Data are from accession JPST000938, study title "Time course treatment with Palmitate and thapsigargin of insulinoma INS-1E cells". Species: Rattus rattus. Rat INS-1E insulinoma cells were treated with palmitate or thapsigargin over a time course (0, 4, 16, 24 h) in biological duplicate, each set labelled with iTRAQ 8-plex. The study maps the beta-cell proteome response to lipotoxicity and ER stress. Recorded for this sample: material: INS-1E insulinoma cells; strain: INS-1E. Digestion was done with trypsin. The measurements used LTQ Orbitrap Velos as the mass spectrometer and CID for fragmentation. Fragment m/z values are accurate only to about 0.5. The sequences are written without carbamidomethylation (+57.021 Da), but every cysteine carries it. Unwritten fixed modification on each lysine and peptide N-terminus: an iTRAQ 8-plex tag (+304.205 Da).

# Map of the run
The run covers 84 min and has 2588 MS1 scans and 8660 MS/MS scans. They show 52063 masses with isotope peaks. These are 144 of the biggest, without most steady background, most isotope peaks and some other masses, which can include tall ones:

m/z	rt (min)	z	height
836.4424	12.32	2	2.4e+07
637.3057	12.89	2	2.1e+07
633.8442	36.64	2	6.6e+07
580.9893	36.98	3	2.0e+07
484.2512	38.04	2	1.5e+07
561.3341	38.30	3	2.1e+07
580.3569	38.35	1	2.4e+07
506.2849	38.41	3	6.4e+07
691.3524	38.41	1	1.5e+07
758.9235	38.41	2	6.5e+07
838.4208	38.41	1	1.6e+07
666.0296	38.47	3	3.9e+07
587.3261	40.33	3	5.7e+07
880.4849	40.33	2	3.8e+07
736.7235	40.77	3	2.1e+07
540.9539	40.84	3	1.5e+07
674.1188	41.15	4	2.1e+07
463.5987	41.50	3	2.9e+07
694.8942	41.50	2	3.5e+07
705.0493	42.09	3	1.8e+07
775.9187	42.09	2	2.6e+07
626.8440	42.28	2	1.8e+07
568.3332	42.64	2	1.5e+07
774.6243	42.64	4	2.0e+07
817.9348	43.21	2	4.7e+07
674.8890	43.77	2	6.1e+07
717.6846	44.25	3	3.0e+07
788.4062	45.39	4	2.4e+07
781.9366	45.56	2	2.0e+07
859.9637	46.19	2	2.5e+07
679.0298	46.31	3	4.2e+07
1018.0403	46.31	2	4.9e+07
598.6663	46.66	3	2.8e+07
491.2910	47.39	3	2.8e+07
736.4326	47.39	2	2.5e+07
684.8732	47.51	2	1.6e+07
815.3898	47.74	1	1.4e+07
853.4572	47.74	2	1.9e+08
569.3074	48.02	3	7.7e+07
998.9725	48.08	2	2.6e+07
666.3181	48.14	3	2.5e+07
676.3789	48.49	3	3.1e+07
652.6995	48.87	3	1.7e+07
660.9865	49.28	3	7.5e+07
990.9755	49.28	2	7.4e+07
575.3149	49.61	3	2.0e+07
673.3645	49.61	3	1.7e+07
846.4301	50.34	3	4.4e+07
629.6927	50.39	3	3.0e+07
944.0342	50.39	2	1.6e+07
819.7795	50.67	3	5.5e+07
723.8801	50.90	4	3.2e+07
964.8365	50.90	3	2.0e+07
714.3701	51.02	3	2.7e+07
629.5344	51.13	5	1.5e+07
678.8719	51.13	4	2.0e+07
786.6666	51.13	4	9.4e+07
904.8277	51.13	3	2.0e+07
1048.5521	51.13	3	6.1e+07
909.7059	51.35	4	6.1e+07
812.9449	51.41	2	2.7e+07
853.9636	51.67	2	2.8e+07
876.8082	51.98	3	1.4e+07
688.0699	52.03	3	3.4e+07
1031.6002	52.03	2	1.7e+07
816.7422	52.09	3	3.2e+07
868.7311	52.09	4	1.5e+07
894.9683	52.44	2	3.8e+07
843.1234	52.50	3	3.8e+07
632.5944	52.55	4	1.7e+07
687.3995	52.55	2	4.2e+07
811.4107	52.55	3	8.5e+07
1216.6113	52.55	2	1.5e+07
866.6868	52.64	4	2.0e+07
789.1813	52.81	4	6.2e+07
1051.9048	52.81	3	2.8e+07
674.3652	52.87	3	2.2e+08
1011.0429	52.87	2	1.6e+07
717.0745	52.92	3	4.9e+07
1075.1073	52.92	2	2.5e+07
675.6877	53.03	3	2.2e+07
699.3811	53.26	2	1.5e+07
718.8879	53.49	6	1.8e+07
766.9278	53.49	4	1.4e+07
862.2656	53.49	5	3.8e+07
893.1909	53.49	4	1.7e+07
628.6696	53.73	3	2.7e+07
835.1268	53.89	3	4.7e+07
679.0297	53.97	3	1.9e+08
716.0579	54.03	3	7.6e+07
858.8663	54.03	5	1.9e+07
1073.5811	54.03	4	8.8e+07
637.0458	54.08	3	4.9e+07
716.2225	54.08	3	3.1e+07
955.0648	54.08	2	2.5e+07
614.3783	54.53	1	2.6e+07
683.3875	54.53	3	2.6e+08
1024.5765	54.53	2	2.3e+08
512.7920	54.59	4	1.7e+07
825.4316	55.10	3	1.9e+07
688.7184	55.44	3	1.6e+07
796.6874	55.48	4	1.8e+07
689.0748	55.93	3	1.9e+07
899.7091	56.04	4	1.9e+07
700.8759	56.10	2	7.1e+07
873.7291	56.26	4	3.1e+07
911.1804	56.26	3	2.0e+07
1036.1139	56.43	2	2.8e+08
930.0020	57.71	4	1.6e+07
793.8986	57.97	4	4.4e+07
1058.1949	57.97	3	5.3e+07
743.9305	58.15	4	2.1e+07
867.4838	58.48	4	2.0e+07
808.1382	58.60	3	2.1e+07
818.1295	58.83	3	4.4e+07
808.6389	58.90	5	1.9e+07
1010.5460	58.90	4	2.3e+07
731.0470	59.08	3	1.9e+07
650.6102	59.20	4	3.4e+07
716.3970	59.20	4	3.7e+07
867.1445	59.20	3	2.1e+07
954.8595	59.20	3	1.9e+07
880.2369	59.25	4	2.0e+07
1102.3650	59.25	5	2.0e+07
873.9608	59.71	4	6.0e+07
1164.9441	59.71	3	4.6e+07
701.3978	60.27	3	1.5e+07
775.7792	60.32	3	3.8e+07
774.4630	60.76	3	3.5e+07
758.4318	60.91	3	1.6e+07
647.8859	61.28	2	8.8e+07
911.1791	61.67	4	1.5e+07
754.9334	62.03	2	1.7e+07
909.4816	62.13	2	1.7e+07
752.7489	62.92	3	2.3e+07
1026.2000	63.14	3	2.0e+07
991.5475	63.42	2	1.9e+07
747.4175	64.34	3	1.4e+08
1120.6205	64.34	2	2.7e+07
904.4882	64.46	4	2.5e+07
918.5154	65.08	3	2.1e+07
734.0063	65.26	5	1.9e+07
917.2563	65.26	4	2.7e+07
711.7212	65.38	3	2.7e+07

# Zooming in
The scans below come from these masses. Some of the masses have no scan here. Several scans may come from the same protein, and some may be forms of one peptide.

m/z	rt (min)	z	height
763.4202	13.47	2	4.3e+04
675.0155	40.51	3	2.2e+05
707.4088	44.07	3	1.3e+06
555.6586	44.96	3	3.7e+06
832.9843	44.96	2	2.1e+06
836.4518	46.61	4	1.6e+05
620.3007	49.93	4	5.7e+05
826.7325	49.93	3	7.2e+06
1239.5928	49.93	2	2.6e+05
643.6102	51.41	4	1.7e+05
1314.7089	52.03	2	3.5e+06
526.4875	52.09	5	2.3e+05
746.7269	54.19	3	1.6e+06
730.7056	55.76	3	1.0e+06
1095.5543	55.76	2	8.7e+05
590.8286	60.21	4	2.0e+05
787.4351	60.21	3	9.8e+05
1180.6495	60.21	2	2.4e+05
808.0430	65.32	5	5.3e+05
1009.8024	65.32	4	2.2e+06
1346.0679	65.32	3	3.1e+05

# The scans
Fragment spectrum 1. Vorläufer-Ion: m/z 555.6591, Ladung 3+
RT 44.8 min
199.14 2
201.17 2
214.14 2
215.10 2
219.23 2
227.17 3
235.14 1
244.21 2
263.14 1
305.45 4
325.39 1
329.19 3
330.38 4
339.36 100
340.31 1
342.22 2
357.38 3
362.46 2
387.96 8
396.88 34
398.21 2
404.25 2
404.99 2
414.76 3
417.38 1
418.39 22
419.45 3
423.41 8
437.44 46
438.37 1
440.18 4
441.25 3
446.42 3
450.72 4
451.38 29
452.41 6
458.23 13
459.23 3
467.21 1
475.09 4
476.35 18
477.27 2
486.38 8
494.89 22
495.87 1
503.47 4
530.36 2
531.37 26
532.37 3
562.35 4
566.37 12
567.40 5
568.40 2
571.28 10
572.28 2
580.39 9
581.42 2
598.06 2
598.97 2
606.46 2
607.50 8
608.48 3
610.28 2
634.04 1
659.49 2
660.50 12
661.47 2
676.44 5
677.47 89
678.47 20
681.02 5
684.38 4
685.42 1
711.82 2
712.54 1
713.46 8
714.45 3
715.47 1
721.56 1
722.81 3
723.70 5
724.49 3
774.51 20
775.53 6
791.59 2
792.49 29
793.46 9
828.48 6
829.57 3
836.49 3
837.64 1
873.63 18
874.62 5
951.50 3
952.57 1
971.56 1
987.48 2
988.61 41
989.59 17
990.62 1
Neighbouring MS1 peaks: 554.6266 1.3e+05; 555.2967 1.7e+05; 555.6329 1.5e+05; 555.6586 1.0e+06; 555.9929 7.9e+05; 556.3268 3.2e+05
Fragment annotation: 451.38: y1 | 580.39: y2 | 677.47: y3 | 339.36: y3^2 | 792.49: y4 | 396.88: y4^2 | 446.42: y5^2 | 418.39: b1 | 531.37: b2 | 660.50: b3 | 774.51: b4 | 873.63: b5 | 437.44: b5^2 | 988.61: b6 | 562.35: y2-H2O | 659.49: y3-H2O | 419.45: b1 M+1 | 452.41: y1 M+1 | 532.37: b2 M+1 | 581.42: y2 M+1 | 661.47: b3 M+1 | 678.47: y3 M+1 | 775.53: b4 M+1 | 793.46: y4 M+1 | 874.62: b5 M+1 | 989.59: b6 M+1
Sequence: LIENVDPEK
Assignment confidence: 0.99
Source protein: Gamma-soluble NSF attachment protein (Napg, A6IXL2, Rattus norvegicus)

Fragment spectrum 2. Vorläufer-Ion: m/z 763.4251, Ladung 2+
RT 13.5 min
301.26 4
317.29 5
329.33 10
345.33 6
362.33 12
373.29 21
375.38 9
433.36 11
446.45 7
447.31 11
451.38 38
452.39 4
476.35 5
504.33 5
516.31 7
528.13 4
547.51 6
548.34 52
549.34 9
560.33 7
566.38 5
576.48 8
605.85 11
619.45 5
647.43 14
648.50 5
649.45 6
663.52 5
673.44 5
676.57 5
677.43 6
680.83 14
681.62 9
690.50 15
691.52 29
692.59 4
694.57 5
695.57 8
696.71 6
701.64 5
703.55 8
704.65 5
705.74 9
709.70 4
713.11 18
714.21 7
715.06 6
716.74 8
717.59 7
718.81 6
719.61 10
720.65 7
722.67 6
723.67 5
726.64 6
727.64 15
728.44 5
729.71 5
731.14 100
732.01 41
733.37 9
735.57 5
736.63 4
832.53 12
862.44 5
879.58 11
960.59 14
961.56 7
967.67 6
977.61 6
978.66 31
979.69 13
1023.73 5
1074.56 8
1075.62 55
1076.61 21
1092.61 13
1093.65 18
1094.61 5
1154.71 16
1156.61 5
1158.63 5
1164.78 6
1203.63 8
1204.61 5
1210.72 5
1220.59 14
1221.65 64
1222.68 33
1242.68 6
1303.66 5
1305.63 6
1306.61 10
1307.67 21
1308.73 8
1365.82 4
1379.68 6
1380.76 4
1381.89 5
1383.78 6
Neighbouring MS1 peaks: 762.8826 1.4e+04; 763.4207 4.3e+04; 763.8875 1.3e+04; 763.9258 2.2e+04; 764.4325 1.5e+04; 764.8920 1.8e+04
Fragment annotation: 451.38: y1 | 566.38: y2 | 694.57: y3 | 879.58: y5 | 978.66: y6 | 1093.65: y7 | 1164.78: y8 | 362.33: b1 | 433.36: b2 | 548.34: b3 | 647.43: b4 | 832.53: b6 | 960.59: b7 | 1075.62: b8 | 677.43: y3-NH3 | 619.45: a4 | 452.39: y1 M+1 | 549.34: b3 M+1 | 648.50: b4 M+1 | 979.69: y6 M+1 | 1094.61: y7 M+1
Sequence: GADVNAQDK
Assignment confidence: 0.99
Source protein: Poly [ADP-ribose] polymerase (Tnks, A0ABK0LGN7, Rattus norvegicus)

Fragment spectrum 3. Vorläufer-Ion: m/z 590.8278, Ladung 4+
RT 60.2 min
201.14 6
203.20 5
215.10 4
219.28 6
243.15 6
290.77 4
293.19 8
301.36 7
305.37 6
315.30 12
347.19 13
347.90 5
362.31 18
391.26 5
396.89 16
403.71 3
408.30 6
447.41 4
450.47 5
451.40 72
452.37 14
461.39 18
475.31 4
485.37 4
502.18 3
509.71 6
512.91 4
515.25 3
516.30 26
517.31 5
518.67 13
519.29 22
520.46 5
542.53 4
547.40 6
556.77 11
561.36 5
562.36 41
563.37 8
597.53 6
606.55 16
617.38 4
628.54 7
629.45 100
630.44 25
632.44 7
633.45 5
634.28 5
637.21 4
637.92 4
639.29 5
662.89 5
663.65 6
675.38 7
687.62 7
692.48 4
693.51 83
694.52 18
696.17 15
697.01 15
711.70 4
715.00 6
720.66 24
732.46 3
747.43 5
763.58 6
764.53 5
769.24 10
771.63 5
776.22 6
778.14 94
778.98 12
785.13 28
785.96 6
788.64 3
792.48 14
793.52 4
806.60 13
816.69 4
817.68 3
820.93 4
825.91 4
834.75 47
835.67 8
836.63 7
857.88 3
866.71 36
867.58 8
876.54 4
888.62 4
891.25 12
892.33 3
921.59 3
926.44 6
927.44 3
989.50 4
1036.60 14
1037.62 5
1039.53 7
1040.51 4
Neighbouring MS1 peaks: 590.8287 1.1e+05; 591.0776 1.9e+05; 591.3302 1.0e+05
Fragment annotation: 451.40: y1 | 693.51: y3 | 347.19: y3^2 | 806.60: y4 | 606.55: y7^2 | 720.66: y9^2 | 785.13: y10^2 | 866.71: y11^2 | 362.31: b1 | 516.30: b3 | 629.45: b4 | 315.30: b4^2 | 792.48: b5 | 396.89: b5^2 | 921.59: b6 | 461.39: b6^2 | 1036.60: b7 | 518.67: b7^2 | 778.14: b11^2 | 834.75: b12^2 | 891.25: b13^2 | 769.24: b11-H2O^2 | 452.37: y1 M+1 | 517.31: b3 M+1 | 630.44: b4 M+1 | 694.52: y3 M+1 | 793.52: b5 M+1 | 1037.62: b7 M+1
Sequence: GPGIYEDLQNYILEK
Assignment confidence: 0.99
Source protein: Thioredoxin-related transmembrane protein 4 (Tmx4, G3V912, Rattus norvegicus)

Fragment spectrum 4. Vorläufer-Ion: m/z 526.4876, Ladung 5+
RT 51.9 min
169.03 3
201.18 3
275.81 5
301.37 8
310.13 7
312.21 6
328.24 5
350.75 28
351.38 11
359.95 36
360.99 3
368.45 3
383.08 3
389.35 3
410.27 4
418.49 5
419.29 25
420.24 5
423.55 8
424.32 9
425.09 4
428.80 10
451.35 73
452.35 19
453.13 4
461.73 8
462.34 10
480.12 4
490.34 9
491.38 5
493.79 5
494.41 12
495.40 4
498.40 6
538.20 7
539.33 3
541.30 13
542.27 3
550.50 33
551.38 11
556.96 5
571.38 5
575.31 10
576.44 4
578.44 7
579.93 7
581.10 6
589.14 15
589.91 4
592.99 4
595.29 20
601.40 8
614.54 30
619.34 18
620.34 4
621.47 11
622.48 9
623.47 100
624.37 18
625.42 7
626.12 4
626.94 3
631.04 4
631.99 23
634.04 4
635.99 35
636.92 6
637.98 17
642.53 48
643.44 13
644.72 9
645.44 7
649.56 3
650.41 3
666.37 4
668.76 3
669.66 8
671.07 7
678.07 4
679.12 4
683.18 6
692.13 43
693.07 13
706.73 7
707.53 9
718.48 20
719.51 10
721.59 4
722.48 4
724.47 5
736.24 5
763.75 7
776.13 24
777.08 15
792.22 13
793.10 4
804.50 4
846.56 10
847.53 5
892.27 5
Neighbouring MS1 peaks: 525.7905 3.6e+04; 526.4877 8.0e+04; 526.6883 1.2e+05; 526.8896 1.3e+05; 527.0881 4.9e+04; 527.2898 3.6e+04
Fragment annotation: 451.35: y1 | 623.47: y3 | 419.29: b1 | 619.34: b3 | 718.48: b4 | 359.95: b4^2 | 846.56: b5 | 635.99: b9^2 | 692.13: b10^2 | 601.40: b3-H2O | 490.34: a2 | 420.24: b1 M+1 | 452.35: y1 M+1 | 620.34: b3 M+1 | 624.37: y3 M+1
Sequence: NVTVQPDDPISFM[Oxidation]QLTAK
Assignment confidence: 0.90
Source protein: Coatomer subunit beta (Copb1, P23514, Rattus norvegicus)

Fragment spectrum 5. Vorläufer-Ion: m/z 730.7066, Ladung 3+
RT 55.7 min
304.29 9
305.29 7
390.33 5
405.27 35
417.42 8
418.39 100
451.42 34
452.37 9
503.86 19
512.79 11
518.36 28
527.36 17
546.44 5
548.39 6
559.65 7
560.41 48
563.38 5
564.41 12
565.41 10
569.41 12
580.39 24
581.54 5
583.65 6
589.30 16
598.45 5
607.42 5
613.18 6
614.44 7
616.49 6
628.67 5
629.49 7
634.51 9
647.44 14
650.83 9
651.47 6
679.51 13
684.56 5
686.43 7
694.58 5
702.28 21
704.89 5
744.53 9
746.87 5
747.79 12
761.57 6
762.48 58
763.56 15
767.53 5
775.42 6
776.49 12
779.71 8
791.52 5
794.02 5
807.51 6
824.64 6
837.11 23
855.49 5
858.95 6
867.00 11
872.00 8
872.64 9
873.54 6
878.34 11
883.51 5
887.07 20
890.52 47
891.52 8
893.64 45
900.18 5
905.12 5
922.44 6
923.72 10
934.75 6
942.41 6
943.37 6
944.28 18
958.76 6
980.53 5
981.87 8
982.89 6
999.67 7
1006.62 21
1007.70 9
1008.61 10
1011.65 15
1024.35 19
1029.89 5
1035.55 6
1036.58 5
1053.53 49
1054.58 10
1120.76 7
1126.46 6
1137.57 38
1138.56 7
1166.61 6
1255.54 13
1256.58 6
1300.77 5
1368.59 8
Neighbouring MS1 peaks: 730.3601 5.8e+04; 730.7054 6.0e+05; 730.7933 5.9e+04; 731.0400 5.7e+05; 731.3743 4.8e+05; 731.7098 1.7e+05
Fragment annotation: 304.29: y2 | 405.27: y3 | 518.36: y4 | 647.44: y5 | 762.48: y6 | 890.52: y7 | 1053.53: y8 | 527.36: y8^2 | 1166.61: y9 | 634.51: y10^2 | 887.07: y14^2 | 418.39: b1 | 616.49: b3 | 776.49: b4 | 512.79: b6^2 | 1137.57: b7 | 569.41: b7^2 | 1300.77: b8 | 650.83: b8^2 | 837.11: b11^2 | 893.64: b12^2 | 944.28: b13^2 | 1008.61: b14^2 | 1035.55: y8-H2O | 598.45: b3-H2O | 1006.62: b6-H2O | 560.41: b7-H2O^2 | 390.33: a1 | 763.56: y6 M+1 | 891.52: y7 M+1 | 1007.70: b6-H2O M+1 | 1036.58: y8-H2O M+1 | 1054.58: y8 M+1 | 1138.56: b7 M+1
Sequence: IPTCFTLYQDEITER
Assignment confidence: 0.99
Source protein: Autophagy protein 5 (Atg5, Q3MQ06, Rattus norvegicus)

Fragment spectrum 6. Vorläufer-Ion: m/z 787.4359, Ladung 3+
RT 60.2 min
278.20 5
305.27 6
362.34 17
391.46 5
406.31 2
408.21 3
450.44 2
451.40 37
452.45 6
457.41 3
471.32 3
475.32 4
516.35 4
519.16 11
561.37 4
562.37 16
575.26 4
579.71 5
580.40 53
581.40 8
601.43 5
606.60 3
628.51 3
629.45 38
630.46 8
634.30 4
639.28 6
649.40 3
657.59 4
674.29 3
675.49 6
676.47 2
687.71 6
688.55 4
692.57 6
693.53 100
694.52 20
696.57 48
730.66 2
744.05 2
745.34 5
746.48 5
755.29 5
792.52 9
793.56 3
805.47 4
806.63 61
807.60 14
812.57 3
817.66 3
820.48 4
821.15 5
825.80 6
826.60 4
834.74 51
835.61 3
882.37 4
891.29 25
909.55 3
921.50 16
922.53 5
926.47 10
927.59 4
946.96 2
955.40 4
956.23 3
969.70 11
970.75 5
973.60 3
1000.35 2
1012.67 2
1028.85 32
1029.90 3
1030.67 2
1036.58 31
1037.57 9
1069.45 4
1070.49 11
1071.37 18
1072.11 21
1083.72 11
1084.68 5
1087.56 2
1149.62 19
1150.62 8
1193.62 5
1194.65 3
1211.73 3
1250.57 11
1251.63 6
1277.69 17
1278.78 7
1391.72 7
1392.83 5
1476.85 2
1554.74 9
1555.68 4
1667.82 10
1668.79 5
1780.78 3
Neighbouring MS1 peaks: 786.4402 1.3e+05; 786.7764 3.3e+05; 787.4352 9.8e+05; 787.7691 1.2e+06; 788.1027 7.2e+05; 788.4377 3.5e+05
The same neutral mass as scan 3, at another charge and at about the same time. Shared peaks include that scan's b7, b7^2, b12^2, b13^2, y1, y3, y4 and y7^2.
Fragment annotation: 451.40: y1 | 580.40: y2 | 693.53: y3 | 806.63: y4 | 969.70: y5 | 1083.72: y6 | 1211.73: y7 | 606.60: y7^2 | 362.34: b1 | 516.35: b3 | 629.45: b4 | 792.52: b5 | 921.50: b6 | 1036.58: b7 | 519.16: b7^2 | 1149.62: b8 | 1277.69: b9 | 1391.72: b10 | 696.57: b10^2 | 1554.74: b11 | 1667.82: b12 | 834.74: b12^2 | 891.29: b13^2 | 562.37: y2-H2O | 675.49: y3-H2O | 601.43: a4 | 452.45: y1 M+1 | 581.40: y2 M+1 | 694.52: y3 M+1 | 793.56: b5 M+1 | 807.60: y4 M+1 | 922.53: b6 M+1 | 970.75: y5 M+1 | 1037.57: b7 M+1 | 1084.68: y6 M+1 | 1150.62: b8 M+1 | 1278.78: b9 M+1 | 1392.83: b10 M+1 | 1555.68: b11 M+1 | 1668.79: b12 M+1
Sequence: GPGIYEDLQNYILEK
Assignment confidence: 0.99
Source protein: Thioredoxin-related transmembrane protein 4 (Tmx4, G3V912, Rattus norvegicus)

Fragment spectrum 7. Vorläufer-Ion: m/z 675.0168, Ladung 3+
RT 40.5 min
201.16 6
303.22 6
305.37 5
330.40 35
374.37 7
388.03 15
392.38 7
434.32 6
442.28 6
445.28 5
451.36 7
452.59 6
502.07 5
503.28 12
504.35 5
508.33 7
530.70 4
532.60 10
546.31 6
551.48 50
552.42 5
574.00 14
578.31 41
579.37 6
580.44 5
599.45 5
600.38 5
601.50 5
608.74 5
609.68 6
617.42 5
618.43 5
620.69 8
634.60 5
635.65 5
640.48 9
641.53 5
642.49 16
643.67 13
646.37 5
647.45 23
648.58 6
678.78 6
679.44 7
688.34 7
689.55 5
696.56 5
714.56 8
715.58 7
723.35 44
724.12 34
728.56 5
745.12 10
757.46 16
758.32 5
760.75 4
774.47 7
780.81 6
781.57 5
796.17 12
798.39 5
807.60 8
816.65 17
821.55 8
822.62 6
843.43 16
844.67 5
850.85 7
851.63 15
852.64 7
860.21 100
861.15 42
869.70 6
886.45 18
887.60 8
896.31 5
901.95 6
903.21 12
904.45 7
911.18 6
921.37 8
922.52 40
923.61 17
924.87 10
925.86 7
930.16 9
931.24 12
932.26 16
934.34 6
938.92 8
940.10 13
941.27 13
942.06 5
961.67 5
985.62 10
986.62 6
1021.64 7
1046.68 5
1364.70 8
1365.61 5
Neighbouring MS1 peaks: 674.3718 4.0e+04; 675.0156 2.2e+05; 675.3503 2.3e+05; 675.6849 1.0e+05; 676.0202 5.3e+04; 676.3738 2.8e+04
Fragment annotation: 303.22: y2 | 330.40: y5^2 | 774.47: y6 | 388.03: y6^2 | 551.48: y9^2 | 723.35: y12^2 | 816.65: y14^2 | 392.38: b1 | 578.31: b3 | 679.44: b4 | 922.52: b6 | 1021.64: b7 | 1364.70: b10 | 924.87: b14^2 | 442.28: y3-NH3 | 642.49: y5-NH3 | 757.46: y6-NH3 | 886.45: y7-NH3 | 445.28: b2-H2O | 807.60: b5 or y14-H2O^2 | 579.37: b3 M+1 | 758.32: y6-NH3 M+1 | 887.60: y7-NH3 M+1 | 923.61: b6 M+1 | 1365.61: b10 M+1
Sequence: SADTQDVVEDSLRQR
Assignment confidence: 0.99
Source protein: Thioredoxin-related transmembrane protein 4 (Tmx4, G3V912, Rattus norvegicus)

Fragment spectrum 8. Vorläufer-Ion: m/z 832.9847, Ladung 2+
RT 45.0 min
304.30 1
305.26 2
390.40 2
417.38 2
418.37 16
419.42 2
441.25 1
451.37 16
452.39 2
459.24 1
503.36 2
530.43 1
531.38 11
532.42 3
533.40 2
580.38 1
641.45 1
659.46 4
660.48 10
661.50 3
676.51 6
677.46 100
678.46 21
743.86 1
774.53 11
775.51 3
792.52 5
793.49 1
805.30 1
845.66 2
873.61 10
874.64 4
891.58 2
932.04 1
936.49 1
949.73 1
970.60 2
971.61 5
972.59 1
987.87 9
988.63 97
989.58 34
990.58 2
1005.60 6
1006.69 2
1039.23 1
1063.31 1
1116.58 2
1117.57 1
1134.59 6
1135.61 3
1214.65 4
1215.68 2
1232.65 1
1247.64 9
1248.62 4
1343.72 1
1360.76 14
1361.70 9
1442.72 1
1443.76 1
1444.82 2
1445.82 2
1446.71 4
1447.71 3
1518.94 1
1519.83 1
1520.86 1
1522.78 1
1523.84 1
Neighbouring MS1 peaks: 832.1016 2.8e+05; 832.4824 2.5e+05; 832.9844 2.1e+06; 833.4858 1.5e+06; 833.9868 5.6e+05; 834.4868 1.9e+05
The same neutral mass as scan 1, at another charge and at about the same time. Recurring here: scan 1's b3, b4, b5, b6, y1, y2, y3 and y4.
Fragment annotation: 451.37: y1 | 580.38: y2 | 677.46: y3 | 792.52: y4 | 891.58: y5 | 1005.60: y6 | 1134.59: y7 | 1247.64: y8 | 418.37: b1 | 531.38: b2 | 660.48: b3 | 774.53: b4 | 873.61: b5 | 988.63: b6 | 1214.65: b8 | 659.46: y3-H2O | 971.61: b6-NH3 | 845.66: a5 | 419.42: b1 M+1 | 452.39: y1 M+1 | 532.42: b2 M+1 | 661.50: b3 M+1 | 678.46: y3 M+1 | 793.49: y4 M+1 | 874.64: b5 M+1 | 972.59: b6-NH3 M+1 | 989.58: b6 M+1 | 1006.69: y6 M+1 | 1135.61: y7 M+1 | 1215.68: b8 M+1 | 1248.62: y8 M+1
Sequence: LIENVDPEK
Assignment confidence: 0.99
Source protein: Gamma-soluble NSF attachment protein (Napg, A6IXL2, Rattus norvegicus)

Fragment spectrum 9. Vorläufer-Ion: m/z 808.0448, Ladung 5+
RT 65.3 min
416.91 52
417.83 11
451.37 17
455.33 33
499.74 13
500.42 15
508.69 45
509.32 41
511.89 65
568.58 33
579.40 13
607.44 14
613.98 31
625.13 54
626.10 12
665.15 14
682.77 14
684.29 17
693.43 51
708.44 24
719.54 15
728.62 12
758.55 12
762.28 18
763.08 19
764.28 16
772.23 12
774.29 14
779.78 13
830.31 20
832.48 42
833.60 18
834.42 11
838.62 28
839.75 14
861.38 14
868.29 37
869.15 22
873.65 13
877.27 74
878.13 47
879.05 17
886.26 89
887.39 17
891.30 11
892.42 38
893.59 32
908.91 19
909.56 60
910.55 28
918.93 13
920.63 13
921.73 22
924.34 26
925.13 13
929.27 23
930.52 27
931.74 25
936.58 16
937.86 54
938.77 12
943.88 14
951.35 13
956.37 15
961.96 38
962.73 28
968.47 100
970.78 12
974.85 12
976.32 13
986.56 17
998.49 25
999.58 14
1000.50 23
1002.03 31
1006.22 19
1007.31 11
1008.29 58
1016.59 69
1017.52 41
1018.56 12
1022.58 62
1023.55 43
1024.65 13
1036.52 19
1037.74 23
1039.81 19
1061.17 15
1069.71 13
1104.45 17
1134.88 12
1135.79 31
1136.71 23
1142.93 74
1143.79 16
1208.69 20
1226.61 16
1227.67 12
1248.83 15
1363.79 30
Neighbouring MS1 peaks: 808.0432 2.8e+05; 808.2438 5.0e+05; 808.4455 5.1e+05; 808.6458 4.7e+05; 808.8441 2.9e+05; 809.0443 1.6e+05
Fragment annotation: 607.44: y5 | 832.48: y7 | 416.91: y7^2 | 1016.59: y9 | 1226.61: y11 | 613.98: y11^2 | 728.62: y14^2 | 877.27: y17^2 | 838.62: b5 | 909.56: b6 | 1022.58: b7 | 1135.79: b8 | 1248.83: b9 | 1363.79: b10 | 1142.93: b15^2 | 998.49: y9-H2O | 1208.69: y11-H2O | 833.60: y7 M+1 | 839.75: b5 M+1 | 910.55: b6 M+1 | 999.58: y9-H2O M+1 | 1017.52: y9 M+1 | 1023.55: b7 M+1 | 1136.71: b8 M+1 | 1227.67: y11 M+1
Sequence: SIFGEALLIDPLDKYPLSAGTPLPSPQDLM[Oxidation]GR
Assignment confidence: 0.90
Source protein: 1-phosphatidylinositol 4,5-bisphosphate phosphodiesterase beta-3 (Plcb3, Q99JE6, Rattus norvegicus)

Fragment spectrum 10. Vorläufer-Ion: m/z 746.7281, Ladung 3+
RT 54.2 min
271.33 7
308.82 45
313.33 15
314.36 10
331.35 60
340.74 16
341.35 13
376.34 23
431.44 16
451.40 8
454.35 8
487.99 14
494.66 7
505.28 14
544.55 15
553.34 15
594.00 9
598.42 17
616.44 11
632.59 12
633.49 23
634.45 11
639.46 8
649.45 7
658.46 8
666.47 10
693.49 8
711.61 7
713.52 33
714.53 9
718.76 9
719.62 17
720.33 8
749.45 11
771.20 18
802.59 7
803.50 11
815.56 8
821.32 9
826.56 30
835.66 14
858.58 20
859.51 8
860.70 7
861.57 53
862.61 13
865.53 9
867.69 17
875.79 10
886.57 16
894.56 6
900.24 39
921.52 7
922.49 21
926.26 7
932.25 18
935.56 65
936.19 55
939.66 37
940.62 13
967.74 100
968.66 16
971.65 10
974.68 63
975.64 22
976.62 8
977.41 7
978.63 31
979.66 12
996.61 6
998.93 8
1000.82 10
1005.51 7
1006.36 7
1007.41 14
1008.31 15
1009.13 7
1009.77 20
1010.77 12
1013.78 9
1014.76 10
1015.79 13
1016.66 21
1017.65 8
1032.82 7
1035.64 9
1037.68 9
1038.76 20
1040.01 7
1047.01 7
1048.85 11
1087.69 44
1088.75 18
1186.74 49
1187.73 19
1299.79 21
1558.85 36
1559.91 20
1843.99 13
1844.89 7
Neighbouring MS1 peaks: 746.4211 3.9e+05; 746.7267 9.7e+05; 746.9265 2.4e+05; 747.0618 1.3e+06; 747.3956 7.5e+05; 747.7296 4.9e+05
Fragment annotation: 331.35: y2 | 340.74: y5^2 | 939.66: y8 | 867.69: y15^2 | 932.25: y16^2 | 376.34: b1 | 505.28: b2 | 861.57: b5 | 974.68: b6 | 1087.69: b7 | 544.55: b7^2 | 1186.74: b8 | 594.00: b8^2 | 1299.79: b9 | 1558.85: b12 | 1032.82: b16^2 | 313.33: y2-H2O | 921.52: y8-H2O | 858.58: y15-H2O^2 | 616.44: b3-H2O | 713.52: b11-H2O^2 | 771.20: b12-H2O^2 | 862.61: b5 M+1 | 940.62: y8 M+1 | 975.64: b6 M+1 | 1088.75: b7 M+1 | 1187.73: b8 M+1 | 1559.91: b12 M+1
Sequence: AEENLLLVLGSDM[Oxidation]SDRR
Assignment confidence: 0.99
Source protein: Conserved oligomeric Golgi complex subunit 4 (Cog4, A6IZ72, Rattus norvegicus)

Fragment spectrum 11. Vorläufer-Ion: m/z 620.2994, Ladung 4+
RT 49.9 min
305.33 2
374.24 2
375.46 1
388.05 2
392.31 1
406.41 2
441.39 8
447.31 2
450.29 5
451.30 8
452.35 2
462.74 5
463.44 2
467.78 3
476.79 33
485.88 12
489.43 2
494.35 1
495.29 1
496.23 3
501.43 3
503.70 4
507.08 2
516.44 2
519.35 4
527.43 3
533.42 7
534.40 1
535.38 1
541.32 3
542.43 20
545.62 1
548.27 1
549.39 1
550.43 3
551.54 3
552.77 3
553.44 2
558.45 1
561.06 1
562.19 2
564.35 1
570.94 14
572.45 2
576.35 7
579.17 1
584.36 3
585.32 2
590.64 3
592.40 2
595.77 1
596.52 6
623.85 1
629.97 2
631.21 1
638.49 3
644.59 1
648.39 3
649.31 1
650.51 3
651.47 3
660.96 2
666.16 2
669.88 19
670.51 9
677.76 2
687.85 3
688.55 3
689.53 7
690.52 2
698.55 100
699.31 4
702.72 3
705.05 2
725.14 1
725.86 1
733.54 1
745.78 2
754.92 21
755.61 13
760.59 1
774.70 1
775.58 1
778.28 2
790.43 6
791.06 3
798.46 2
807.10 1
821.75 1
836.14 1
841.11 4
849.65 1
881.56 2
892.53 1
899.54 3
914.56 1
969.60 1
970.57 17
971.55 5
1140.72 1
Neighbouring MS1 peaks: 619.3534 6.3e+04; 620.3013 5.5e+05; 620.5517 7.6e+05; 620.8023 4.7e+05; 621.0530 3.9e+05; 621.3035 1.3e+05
Fragment annotation: 638.49: y5 | 596.52: y10^2 | 669.88: y11^2 | 698.55: y12^2 | 754.92: y13^2 | 790.43: y14^2 | 841.11: y15^2 | 651.47: b4 | 798.46: b5 | 899.54: b6 | 970.57: b7 | 485.88: b7^2 | 542.43: b8^2 | 570.94: b9^2 | 687.85: b11^2 | 476.79: b7-H2O^2
Sequence: SGSDFTALGFSDVDHTYAQR
Assignment confidence: 0.99
Source protein: Muskelin (Mkln1, Q99PV3, Rattus norvegicus)

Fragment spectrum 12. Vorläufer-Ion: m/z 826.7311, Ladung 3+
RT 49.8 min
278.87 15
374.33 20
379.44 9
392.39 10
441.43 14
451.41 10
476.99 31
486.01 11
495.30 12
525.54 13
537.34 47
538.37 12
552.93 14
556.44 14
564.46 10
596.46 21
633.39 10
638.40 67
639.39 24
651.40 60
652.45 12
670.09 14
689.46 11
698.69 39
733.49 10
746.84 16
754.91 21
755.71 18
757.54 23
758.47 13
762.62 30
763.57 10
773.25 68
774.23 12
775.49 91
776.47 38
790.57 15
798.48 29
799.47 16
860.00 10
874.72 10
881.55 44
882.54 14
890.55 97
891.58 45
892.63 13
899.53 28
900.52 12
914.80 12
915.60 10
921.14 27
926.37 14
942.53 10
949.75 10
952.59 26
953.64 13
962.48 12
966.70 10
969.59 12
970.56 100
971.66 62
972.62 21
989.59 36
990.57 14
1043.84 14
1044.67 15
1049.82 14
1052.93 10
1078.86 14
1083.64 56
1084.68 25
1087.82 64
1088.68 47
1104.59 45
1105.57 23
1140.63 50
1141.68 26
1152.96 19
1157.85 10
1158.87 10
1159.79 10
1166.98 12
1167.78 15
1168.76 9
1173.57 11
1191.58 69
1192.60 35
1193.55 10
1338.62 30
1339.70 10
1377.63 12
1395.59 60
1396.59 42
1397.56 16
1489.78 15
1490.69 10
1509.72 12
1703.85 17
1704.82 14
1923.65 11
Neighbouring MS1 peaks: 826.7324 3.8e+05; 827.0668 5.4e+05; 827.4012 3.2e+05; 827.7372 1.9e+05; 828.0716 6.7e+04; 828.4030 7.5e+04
The same neutral mass as scan 11, in a different charge state and at about the same time. The peaks in common include that scan's b6, b7, y5, y10^2, y11^2, y12^2, y13^2 and y14^2.
Fragment annotation: 374.33: y3 | 537.34: y4 | 638.40: y5 | 775.49: y6 | 890.55: y7 | 989.59: y8 | 495.30: y8^2 | 1104.59: y9 | 552.93: y9^2 | 1191.58: y10 | 596.46: y10^2 | 1338.62: y11 | 670.09: y11^2 | 1395.59: y12 | 698.69: y12^2 | 754.91: y13^2 | 790.57: y14^2 | 914.80: y16^2 | 392.39: b1 | 651.40: b4 | 798.48: b5 | 899.53: b6 | 970.56: b7 | 1083.64: b8 | 1140.63: b9 | 1489.78: b12 | 1703.85: b14 | 921.14: b15^2 | 1052.93: b17^2 | 1173.57: y10-H2O | 633.39: b4-H2O | 881.55: b6-H2O | 952.59: b7-H2O | 962.48: b16-H2O^2 | 942.53: a7 | 538.37: y4 M+1 | 639.39: y5 M+1 | 652.45: b4 M+1 | 776.47: y6 M+1 | 799.47: b5 M+1 | 882.54: b6-H2O M+1 | 891.58: y7 M+1 | 900.52: b6 M+1 | 953.64: b7-H2O M+1 | 990.57: y8 M+1 | 1084.68: b8 M+1 | 1105.57: y9 M+1 | 1141.68: b9 M+1 | 1192.60: y10 M+1 | 1339.70: y11 M+1 | 1396.59: y12 M+1 | 1490.69: b12 M+1 | 1704.82: b14 M+1
Sequence: SGSDFTALGFSDVDHTYAQR
Assignment confidence: 0.99
Source protein: Muskelin (Mkln1, Q99PV3, Rattus norvegicus)

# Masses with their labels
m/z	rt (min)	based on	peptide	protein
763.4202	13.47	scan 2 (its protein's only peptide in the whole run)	GADVNAQDK	Tnks (rests on one peptide)
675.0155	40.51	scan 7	SADTQDVVEDSLRQR	Tmx4
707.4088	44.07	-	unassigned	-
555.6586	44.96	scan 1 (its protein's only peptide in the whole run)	LIENVDPEK	Napg (rests on one peptide)
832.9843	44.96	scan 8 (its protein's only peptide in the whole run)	LIENVDPEK	Napg (rests on one peptide)
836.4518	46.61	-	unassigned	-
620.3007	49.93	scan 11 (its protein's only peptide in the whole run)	SGSDFTALGFSDVDHTYAQR	Mkln1 (rests on one peptide)
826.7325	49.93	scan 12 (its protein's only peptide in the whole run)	SGSDFTALGFSDVDHTYAQR	Mkln1 (rests on one peptide)
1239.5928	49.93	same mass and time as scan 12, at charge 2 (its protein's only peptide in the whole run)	SGSDFTALGFSDVDHTYAQR	Mkln1 (rests on one peptide)
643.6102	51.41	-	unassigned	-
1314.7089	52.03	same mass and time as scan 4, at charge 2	NVTVQPDDPISFM[Oxidation]QLTAK	Copb1
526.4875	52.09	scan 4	NVTVQPDDPISFM[Oxidation]QLTAK	Copb1
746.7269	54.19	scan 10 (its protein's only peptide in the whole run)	AEENLLLVLGSDM[Oxidation]SDRR	Cog4 (rests on one peptide)
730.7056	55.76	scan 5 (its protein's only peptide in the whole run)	IPTCFTLYQDEITER	Atg5 (rests on one peptide)
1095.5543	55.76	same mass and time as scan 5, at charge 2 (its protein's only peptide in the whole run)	IPTCFTLYQDEITER	Atg5 (rests on one peptide)
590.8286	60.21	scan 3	GPGIYEDLQNYILEK	Tmx4
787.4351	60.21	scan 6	GPGIYEDLQNYILEK	Tmx4
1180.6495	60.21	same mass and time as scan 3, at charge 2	GPGIYEDLQNYILEK	Tmx4
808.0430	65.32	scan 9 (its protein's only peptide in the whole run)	SIFGEALLIDPLDKYPLSAGTPLPSPQDLM[Oxidation]GR	Plcb3 (rests on one peptide)
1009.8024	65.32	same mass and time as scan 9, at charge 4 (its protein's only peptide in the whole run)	SIFGEALLIDPLDKYPLSAGTPLPSPQDLM[Oxidation]GR	Plcb3 (rests on one peptide)
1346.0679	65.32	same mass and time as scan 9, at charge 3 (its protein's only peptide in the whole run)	SIFGEALLIDPLDKYPLSAGTPLPSPQDLM[Oxidation]GR	Plcb3 (rests on one peptide)

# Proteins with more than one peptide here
- Scans 3, 6 and 7: 2 peptides of Thioredoxin-related transmembrane protein 4 (Tmx4, G3V912, Rattus norvegicus). These scans cover residues 122-136 and 314-328 of its 336 residues.